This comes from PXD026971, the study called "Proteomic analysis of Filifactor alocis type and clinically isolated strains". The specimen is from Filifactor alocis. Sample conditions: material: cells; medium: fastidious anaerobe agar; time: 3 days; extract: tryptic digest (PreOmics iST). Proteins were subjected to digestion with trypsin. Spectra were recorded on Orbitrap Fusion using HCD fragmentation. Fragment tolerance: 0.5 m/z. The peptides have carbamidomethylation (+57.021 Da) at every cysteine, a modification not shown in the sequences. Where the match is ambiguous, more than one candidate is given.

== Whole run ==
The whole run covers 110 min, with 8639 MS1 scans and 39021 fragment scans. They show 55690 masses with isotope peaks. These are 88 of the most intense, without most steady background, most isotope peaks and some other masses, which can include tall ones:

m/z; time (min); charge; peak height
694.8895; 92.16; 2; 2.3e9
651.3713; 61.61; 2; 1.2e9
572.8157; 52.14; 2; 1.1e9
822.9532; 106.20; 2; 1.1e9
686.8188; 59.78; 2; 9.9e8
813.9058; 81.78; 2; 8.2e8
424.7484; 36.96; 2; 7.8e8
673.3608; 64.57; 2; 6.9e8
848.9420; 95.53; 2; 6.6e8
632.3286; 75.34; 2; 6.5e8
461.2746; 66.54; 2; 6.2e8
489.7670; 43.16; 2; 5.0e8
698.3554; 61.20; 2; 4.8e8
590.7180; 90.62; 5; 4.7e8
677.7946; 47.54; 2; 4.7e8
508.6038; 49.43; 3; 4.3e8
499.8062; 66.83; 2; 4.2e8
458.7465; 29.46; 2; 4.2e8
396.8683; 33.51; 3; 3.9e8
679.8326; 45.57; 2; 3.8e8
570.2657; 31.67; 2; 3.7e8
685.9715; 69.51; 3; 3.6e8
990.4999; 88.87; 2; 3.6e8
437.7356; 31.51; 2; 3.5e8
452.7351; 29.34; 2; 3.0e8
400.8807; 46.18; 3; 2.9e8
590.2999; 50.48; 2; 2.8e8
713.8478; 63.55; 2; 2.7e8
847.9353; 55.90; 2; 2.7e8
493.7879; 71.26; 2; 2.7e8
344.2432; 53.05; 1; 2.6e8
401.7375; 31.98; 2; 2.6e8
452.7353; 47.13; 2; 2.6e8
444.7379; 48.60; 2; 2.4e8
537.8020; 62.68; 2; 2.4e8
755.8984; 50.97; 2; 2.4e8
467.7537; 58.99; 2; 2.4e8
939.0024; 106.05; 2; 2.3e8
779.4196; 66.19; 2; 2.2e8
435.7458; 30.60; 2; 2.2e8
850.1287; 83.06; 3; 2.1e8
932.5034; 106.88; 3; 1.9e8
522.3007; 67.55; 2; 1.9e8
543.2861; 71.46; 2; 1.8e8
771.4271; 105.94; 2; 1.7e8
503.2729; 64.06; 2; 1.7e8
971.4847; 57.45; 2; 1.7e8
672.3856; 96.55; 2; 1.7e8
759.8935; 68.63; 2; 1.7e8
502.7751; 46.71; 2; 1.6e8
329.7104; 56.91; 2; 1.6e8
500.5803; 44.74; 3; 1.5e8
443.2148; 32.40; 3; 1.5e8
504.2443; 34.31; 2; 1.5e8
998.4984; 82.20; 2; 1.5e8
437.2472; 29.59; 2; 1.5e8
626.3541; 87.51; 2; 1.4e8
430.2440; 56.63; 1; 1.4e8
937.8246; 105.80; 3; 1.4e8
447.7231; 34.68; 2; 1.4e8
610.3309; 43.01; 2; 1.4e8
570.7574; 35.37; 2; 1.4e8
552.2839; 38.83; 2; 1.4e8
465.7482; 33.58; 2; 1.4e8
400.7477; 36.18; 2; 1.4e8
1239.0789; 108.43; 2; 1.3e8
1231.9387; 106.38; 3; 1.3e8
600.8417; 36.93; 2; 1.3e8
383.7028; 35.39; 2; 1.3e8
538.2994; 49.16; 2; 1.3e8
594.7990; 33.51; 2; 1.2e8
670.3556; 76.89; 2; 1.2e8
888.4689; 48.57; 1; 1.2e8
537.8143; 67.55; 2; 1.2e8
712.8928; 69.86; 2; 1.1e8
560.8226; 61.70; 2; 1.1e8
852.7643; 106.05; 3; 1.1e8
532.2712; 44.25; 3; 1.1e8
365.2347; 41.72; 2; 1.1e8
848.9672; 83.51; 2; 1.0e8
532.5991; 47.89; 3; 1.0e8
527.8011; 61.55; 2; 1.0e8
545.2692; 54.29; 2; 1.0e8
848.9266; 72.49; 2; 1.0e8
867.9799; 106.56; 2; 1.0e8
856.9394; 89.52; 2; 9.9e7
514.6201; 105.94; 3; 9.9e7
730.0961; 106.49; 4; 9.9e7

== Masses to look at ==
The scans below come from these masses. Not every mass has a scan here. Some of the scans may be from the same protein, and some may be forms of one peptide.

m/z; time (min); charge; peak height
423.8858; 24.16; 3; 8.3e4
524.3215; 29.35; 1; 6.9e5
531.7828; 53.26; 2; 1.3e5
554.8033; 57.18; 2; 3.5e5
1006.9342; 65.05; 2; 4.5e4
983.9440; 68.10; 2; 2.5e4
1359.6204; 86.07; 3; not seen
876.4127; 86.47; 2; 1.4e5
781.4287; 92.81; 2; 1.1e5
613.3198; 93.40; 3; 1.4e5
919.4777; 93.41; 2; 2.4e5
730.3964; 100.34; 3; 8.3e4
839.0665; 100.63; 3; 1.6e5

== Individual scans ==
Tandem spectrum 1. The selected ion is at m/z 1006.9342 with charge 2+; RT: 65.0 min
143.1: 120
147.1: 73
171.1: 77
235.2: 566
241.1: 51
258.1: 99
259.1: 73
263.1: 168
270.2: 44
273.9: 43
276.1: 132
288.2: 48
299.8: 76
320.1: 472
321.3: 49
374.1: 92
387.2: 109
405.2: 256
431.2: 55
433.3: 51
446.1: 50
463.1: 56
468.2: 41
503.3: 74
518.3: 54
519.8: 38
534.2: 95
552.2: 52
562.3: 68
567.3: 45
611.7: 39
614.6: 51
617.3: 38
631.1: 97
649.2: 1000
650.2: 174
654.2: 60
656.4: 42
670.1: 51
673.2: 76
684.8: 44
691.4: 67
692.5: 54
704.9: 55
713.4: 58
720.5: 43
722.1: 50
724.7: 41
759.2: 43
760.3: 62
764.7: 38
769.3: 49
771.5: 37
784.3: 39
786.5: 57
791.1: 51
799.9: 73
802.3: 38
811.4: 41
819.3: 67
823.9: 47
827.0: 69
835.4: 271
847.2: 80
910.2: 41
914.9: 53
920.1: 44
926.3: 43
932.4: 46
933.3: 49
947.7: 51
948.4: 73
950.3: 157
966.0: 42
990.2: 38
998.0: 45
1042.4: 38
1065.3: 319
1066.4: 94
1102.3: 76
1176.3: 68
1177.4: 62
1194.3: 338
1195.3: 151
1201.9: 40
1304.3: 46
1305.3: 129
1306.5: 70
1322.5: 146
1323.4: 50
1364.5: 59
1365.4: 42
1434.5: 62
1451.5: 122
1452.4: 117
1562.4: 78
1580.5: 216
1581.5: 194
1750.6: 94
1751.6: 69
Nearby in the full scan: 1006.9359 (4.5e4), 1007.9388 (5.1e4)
Candidate: YVGIEEQEDDGEPFEEK 0.99
Source protein: site-specific DNA-methyltransferase (adenine-specific) (HMPREF0389_01041, D6GQR6)
Marked peaks: y1 147.1, y2 276.1, y4 552.2, y5 649.2, y7 835.4, y8 950.3, y9 1065.3, y10 1194.3, y11 1322.5, y12 1451.5, y13 1580.5, y15 1750.6, b2 263.1, b3 320.1, b4 433.3, b5 562.3, b7 819.3, b8 948.4, b12 1364.5, y2-H2O 258.1, y6-H2O 760.3, y8-NH3 933.3, y11-H2O 1304.3, y11-NH3 1305.3, y12-NH3 1434.5, b6-H2O 673.2, b7-NH3 802.3, a2 235.2, a5 534.2, y3 or a4 405.2, y5 iso1 650.2, y9 iso1 1066.4, y10 iso1 1195.3, y11-NH3 iso1 1306.5, y11 iso1 1323.4, b12 iso1 1365.4, y12 iso1 1452.4, y13 iso1 1581.5, y15 iso1 1751.6

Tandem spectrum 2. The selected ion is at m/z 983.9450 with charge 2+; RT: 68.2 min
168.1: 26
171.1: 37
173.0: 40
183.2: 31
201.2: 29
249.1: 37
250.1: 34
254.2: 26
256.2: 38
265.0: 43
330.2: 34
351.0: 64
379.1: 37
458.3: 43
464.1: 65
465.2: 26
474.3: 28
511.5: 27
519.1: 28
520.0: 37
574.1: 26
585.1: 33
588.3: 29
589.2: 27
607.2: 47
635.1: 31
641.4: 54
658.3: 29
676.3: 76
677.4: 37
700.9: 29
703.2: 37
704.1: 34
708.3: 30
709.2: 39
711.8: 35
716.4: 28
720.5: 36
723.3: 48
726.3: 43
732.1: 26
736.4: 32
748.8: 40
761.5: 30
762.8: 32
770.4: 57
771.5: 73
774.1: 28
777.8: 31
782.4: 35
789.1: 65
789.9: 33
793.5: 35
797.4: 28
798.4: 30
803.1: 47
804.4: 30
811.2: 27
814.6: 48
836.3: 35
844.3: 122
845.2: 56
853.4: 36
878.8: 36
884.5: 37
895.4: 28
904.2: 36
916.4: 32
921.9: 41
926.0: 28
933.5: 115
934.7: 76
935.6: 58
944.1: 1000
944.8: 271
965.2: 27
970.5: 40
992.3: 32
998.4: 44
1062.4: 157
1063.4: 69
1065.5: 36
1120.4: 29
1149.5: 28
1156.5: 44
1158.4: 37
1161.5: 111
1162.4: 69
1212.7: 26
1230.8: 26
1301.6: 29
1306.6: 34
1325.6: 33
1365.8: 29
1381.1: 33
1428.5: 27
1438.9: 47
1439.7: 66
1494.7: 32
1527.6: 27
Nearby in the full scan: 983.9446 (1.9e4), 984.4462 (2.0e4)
Candidate: none found

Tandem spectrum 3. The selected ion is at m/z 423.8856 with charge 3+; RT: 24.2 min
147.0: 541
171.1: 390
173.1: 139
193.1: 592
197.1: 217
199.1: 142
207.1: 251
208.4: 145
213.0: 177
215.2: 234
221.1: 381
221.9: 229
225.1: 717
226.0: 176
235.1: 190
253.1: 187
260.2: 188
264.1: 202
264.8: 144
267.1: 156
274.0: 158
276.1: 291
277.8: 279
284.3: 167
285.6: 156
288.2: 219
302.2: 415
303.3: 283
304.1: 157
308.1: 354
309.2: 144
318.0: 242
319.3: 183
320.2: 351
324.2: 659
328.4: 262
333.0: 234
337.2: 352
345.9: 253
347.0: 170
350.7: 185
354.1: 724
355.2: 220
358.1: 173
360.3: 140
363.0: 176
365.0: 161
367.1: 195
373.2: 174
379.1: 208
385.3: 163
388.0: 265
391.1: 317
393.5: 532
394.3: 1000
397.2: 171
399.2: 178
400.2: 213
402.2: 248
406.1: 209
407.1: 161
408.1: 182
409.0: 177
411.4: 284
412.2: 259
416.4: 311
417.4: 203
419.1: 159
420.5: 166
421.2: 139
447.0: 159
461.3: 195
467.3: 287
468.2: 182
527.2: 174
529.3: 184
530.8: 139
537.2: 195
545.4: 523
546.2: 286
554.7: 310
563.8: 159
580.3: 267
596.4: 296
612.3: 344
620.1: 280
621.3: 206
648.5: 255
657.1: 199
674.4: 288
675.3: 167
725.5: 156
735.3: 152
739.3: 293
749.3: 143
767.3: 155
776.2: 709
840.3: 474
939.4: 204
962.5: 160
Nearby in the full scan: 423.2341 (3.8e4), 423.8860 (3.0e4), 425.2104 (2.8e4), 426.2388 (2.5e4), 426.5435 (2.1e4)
Candidate: SHELEEEIRK 0.99
Source protein: site-specific DNA-methyltransferase (adenine-specific) (HMPREF0389_01041, D6GQR6)
Marked peaks: y1 147.0, y3 416.4, y4 545.4, y5 674.4, y6²⁺ 402.2, b2 225.1, b3 354.1, b4 467.3, b5 596.4, b6 725.5, b2-H2O 207.1, a2 197.1, b3 iso1 355.2, y5 iso1 675.3

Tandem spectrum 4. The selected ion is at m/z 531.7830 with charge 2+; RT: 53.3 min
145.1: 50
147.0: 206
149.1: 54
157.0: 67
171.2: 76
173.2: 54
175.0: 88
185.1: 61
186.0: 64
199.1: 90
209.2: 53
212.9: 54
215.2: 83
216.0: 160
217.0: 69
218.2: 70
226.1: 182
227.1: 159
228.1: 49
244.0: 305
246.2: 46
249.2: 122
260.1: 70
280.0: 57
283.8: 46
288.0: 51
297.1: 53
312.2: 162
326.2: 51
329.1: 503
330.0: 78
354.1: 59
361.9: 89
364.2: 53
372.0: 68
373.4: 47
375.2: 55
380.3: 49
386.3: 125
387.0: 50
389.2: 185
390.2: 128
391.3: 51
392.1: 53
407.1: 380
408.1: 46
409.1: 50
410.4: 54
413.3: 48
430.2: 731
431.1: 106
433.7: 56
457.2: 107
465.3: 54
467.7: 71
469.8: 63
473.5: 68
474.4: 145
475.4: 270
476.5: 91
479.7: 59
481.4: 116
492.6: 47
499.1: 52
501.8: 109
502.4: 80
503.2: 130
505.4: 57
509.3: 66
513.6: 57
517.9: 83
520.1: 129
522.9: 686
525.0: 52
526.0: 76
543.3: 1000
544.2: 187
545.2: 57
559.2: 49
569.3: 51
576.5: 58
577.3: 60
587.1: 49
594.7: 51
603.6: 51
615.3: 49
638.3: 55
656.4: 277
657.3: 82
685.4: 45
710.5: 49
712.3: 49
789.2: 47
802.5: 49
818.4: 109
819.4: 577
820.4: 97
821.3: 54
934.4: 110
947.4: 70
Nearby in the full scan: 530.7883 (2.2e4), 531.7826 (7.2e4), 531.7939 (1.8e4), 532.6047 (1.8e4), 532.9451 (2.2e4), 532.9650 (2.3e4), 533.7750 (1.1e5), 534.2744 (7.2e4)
Candidate: QDYILTPGR 0.99
Source protein: site-specific DNA-methyltransferase (adenine-specific) (HMPREF0389_01041, D6GQR6)
Marked peaks: y1 175.0, y3 329.1, y4 430.2, y5 543.3, y6 656.4, y7 819.4, y8 934.4, b2 244.0, b3 407.1, b4 520.1, y3-NH3 312.2, y6-H2O 638.3, b2-H2O 226.1, b3-H2O 389.2, b4-NH3 503.2, b5-H2O 615.3, a2 216.0, precursor-H2O²⁺ 522.9, b3 iso1 408.1, y4 iso1 431.1, y5 iso1 544.2, y6 iso1 657.3, y7 iso1 820.4

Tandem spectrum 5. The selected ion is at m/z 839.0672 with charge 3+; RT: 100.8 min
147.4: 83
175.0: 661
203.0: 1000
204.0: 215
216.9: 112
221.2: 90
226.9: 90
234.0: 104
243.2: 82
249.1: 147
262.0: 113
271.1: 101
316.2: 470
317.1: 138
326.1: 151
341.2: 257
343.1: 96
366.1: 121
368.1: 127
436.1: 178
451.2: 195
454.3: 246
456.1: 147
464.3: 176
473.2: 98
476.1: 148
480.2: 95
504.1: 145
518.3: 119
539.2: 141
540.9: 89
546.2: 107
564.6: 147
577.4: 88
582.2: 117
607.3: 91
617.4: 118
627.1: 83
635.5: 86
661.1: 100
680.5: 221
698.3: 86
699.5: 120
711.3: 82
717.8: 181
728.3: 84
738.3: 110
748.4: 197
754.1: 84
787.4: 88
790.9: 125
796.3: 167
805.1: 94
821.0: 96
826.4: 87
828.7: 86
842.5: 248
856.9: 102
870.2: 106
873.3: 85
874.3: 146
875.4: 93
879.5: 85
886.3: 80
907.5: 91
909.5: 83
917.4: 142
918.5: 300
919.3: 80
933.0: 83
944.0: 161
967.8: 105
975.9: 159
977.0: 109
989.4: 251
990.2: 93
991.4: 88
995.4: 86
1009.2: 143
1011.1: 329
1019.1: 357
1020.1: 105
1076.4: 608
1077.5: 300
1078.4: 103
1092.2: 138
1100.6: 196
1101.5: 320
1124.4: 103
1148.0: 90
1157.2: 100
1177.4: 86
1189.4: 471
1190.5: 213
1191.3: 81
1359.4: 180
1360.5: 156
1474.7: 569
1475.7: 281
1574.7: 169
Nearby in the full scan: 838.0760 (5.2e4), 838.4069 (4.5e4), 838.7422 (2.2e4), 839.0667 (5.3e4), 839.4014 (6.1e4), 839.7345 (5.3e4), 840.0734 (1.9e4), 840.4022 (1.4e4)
Candidate: AMLYSDNFVDGLLSDYEQLHGK 0.99
Source protein: Bifunctional purine biosynthesis protein PurH (purH, D6GSD7)
Marked peaks: y3 341.2, y4 454.3, y5 582.2, y6 711.3, y7 874.3, y8 989.4, y9 1076.4, y10 1189.4, y12 1359.4, y12²⁺ 680.5, y13 1474.7, y14²⁺ 787.4, y18²⁺ 1019.1, y19²⁺ 1100.6, y20²⁺ 1157.2, b2 203.0, b3 316.2, b11²⁺ 607.3, a2 175.0, y7 iso1 875.4, y9 iso1 1077.5, y10 iso1 1190.5, y12 iso1 1360.5, y13 iso1 1475.7

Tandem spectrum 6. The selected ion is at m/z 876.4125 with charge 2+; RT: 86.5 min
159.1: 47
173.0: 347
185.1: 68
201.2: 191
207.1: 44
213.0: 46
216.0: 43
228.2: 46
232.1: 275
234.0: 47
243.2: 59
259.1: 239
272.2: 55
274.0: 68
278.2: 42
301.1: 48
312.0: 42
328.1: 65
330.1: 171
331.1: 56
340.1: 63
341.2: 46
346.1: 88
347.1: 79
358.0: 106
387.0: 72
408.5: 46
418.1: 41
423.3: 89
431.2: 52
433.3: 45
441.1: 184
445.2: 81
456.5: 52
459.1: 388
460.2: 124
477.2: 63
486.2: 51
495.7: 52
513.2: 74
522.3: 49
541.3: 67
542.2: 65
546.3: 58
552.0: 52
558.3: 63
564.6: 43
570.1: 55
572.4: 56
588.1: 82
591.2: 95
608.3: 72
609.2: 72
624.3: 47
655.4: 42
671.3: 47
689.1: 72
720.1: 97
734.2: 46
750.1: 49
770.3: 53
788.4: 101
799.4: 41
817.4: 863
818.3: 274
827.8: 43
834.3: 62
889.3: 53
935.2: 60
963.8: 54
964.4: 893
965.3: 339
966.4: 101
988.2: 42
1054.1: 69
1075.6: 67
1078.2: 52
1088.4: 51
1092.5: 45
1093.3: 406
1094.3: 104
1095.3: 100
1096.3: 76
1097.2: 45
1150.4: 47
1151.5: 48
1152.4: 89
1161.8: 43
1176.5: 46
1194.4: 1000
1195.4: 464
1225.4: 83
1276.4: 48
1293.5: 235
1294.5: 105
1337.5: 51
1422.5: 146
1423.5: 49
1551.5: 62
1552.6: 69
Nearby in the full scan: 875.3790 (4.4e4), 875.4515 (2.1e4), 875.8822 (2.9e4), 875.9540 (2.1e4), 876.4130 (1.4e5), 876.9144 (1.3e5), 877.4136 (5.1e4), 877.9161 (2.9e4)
Candidate: SIEEVTEFPEMLDGR 0.99
Source protein: Bifunctional purine biosynthesis protein PurH (purH, D6GSD7)
Marked peaks: y2 232.1, y5 591.2, y6 720.1, y7 817.4, y8 964.4, y9 1093.3, y10 1194.4, y11 1293.5, y12 1422.5, b2 201.2, b3 330.1, b4 459.1, b5 558.3, b7 788.4, y7-H2O 799.4, y10-H2O 1176.5, y11-NH3 1276.4, b3-H2O 312.0, b4-H2O 441.1, b7-H2O 770.3, a2 173.0, a4 431.2, y7 iso1 818.3, y8 iso1 965.3, y9 iso1 1094.3, y10 iso1 1195.4, y11 iso1 1294.5, y12 iso1 1423.5

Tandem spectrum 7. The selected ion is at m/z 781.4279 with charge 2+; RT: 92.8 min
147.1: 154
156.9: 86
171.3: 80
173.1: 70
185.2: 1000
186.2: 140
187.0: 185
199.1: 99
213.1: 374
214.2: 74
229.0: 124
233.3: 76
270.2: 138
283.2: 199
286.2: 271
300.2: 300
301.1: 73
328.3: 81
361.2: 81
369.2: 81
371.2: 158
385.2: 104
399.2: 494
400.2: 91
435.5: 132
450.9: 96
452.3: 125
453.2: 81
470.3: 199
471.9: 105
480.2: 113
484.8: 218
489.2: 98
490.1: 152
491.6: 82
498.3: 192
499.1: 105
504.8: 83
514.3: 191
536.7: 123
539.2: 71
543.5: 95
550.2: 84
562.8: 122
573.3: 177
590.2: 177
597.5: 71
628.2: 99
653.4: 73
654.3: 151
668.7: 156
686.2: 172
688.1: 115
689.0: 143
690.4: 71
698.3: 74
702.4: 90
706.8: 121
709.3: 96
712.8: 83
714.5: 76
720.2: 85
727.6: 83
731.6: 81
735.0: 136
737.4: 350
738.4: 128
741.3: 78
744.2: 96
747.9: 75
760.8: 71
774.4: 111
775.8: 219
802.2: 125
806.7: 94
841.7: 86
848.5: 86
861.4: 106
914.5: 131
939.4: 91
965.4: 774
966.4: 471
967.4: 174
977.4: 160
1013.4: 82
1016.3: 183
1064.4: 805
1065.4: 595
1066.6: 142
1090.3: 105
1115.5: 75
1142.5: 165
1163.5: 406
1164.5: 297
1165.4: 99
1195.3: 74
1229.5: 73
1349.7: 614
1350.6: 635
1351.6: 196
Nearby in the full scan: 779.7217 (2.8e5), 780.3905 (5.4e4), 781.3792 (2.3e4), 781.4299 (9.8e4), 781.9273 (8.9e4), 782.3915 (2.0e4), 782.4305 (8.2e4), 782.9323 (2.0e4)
Candidate: VLGEVVDLFTNEVK 0.99
Source protein: site-specific DNA-methyltransferase (adenine-specific) (HMPREF0389_01041, D6GQR6)
Marked peaks: y1 147.1, y4 489.2, y5 590.2, y6 737.4, y8 965.4, y9 1064.4, y10 1163.5, y12 1349.7, b2 213.1, b3 270.2, b4 399.2, b5 498.3, b6 597.5, y2-NH3 229.0, b5-H2O 480.2, a2 185.2, a4 371.2, a5 470.3, y5-NH3 or y10-H2O²⁺ 573.3, b4 iso1 400.2, y6 iso1 738.4, y8 iso1 966.4, y9 iso1 1065.4, y10 iso1 1164.5, y12 iso1 1350.6

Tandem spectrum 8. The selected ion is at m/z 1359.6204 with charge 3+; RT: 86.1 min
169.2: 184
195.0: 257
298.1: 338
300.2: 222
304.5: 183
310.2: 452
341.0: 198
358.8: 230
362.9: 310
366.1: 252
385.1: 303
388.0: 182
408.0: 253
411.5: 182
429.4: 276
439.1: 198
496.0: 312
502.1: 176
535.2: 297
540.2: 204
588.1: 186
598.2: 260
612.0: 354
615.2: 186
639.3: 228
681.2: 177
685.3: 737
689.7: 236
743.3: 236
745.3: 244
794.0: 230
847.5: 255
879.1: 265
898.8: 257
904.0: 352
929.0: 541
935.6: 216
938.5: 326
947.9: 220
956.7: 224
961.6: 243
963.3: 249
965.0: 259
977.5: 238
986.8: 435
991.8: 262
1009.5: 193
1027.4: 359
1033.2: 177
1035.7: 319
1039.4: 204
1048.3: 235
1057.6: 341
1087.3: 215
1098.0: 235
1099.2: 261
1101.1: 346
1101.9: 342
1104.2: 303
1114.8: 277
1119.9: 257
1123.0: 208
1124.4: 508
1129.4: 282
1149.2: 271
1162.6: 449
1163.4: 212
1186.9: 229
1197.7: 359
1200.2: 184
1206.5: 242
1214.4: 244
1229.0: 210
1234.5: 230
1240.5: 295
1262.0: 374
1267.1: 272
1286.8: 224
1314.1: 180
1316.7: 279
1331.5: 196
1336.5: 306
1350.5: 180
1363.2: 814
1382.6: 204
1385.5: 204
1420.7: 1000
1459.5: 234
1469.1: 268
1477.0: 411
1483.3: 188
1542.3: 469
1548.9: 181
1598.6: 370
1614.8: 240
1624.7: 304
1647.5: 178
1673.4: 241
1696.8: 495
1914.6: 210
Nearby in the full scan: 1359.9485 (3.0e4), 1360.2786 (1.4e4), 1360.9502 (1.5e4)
Candidate: no peptide assigned

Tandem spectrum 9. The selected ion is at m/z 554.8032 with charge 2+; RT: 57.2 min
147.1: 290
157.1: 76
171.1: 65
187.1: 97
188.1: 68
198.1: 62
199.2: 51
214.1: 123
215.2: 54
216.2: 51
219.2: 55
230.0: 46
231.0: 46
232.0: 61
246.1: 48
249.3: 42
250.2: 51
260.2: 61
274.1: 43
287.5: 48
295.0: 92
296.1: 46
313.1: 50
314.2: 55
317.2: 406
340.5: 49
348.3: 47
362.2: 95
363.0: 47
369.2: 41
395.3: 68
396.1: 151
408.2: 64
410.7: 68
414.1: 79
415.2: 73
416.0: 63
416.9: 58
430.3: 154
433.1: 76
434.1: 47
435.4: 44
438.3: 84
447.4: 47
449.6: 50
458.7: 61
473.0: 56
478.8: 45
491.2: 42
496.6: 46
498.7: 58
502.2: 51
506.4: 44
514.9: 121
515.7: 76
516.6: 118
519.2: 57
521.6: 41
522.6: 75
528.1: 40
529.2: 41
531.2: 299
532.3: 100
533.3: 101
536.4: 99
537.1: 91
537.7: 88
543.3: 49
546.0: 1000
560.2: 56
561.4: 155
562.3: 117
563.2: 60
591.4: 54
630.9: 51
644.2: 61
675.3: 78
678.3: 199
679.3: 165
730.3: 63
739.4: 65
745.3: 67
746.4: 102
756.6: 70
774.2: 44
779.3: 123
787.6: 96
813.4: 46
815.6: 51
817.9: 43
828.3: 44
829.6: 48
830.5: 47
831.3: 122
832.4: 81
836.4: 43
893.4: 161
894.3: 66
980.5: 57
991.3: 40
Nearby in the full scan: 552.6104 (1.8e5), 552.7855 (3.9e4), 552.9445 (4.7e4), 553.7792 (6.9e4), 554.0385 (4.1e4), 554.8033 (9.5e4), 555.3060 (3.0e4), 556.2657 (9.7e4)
Candidate: QSNTFTIGLK 0.99
Source protein: Bifunctional purine biosynthesis protein PurH (purH, D6GSD7)
Marked peaks: y1 147.1, y2 260.2, y3 317.2, y4 430.3, y5 531.2, y6 678.3, y7 779.3, y8 893.4, y9 980.5, y8-H2O²⁺ 438.3, b2-H2O 198.1, b3-NH3 313.1, b4-NH3 414.1, b5-H2O 560.2, b8-H2O 831.3, precursor-H2O²⁺ 546.0, y5 iso1 532.3, b8-H2O iso1 832.4, y8 iso1 894.3

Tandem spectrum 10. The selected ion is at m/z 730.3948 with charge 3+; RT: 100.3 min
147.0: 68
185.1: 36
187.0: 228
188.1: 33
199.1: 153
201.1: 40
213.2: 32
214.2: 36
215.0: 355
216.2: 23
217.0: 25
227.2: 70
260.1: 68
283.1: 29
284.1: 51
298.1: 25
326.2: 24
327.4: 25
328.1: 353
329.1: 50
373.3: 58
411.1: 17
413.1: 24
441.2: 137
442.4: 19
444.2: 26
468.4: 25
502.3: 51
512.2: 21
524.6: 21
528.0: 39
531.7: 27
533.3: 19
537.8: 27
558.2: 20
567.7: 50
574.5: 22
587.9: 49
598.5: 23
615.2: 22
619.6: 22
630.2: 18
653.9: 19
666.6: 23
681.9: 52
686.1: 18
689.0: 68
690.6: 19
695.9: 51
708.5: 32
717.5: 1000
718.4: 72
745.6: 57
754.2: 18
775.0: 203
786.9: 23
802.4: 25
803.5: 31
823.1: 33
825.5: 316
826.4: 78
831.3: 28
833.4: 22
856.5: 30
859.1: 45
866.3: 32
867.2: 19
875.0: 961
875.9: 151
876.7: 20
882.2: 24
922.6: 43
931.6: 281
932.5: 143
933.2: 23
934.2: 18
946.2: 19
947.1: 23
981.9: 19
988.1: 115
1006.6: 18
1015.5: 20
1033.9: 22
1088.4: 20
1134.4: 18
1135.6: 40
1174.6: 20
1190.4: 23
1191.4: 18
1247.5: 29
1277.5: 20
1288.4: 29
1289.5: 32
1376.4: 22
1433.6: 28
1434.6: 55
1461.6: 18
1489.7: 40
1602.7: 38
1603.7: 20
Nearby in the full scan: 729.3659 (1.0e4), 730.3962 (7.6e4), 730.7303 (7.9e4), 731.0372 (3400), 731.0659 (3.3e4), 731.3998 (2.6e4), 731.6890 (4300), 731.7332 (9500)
Candidate: DVLIVTDPSDYDRVVELLK 0.99
Source protein: Bifunctional purine biosynthesis protein PurH (purH, D6GSD7)
Marked peaks: y1 147.0, y2 260.1, y3 373.3, y4 502.3, y7 856.5, y9²⁺ 567.7, y12 1433.6, y12²⁺ 717.5, y13²⁺ 775.0, y14²⁺ 825.5, y15²⁺ 875.0, y16²⁺ 931.6, y17²⁺ 988.1, b2 215.0, b3 328.1, b4 441.2, b13 1489.7, a2 187.0, b4 iso1 442.4

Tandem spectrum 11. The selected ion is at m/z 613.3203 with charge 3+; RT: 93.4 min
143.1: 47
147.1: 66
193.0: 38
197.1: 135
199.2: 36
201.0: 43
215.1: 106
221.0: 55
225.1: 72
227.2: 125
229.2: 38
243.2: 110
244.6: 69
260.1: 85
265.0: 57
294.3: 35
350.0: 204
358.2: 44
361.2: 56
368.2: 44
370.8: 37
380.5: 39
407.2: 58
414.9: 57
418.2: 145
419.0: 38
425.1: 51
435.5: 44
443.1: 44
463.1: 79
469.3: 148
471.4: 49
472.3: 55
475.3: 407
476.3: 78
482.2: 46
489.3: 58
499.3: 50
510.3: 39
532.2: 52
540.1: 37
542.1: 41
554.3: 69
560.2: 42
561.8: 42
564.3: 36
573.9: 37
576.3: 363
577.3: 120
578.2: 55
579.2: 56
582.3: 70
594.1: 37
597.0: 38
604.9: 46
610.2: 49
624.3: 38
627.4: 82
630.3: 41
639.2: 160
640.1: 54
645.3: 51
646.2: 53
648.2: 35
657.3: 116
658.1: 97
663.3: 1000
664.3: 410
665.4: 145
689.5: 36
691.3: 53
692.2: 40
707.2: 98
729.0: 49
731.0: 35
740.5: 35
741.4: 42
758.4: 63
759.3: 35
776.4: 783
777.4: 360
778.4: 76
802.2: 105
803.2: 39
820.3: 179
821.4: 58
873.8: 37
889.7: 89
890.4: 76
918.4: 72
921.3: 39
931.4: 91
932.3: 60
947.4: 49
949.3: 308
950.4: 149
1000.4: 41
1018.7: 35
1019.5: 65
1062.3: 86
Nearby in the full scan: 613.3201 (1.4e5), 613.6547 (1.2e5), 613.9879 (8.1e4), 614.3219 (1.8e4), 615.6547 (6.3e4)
Candidate: ELEDLGYEIISTGGTLK 0.99
Source protein: Bifunctional purine biosynthesis protein PurH (purH, D6GSD7)
Marked peaks: y1 147.1, y2 260.1, y3 361.2, y4 418.2, y6 576.3, y7 663.3, y8 776.4, b6 657.3, b7 820.3, b8 949.3, b9 1062.3, y7-H2O 645.3, b2-H2O 225.1, b6-H2O 639.2, b8-H2O 931.4, a2 215.1, b2 or y2-NH3 243.2, y5 or b8²⁺ 475.3, y4 iso1 419.0, y6 iso1 577.3, b6-H2O iso1 640.1, y7 iso1 664.3, y8 iso1 777.4, b7 iso1 821.4, b8-H2O iso1 932.3, b8 iso1 950.4

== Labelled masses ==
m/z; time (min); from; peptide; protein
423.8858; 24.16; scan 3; SHELEEEIRK; site-specific DNA-methyltransferase (adenine-specific) (D6GQR6)
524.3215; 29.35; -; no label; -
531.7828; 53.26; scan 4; QDYILTPGR; site-specific DNA-methyltransferase (adenine-specific) (D6GQR6)
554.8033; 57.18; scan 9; QSNTFTIGLK; purH
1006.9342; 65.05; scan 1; YVGIEEQEDDGEPFEEK; site-specific DNA-methyltransferase (adenine-specific) (D6GQR6)
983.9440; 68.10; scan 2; no label; -
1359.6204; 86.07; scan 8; no label; -
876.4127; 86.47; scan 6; SIEEVTEFPEMLDGR; purH
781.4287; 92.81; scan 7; VLGEVVDLFTNEVK; site-specific DNA-methyltransferase (adenine-specific) (D6GQR6)
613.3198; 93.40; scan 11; ELEDLGYEIISTGGTLK; purH
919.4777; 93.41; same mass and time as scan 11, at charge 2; ELEDLGYEIISTGGTLK; purH
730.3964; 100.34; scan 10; DVLIVTDPSDYDRVVELLK; purH
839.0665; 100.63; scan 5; AMLYSDNFVDGLLSDYEQLHGK; purH

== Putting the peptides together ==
- Scans 1, 3, 4 and 7: 4 peptides of site-specific DNA-methyltransferase (adenine-specific) (HMPREF0389_01041, D6GQR6). These scans cover residues 130-143, 452-477 and 492-501 of its 510 residues.
- Scans 5, 6, 9, 10 and 11: 5 peptides of Bifunctional purine biosynthesis protein PurH (purH, D6GSD7). These scans cover residues 20-36, 47-61, 138-156, 194-203 and 218-239 of its 507 residues.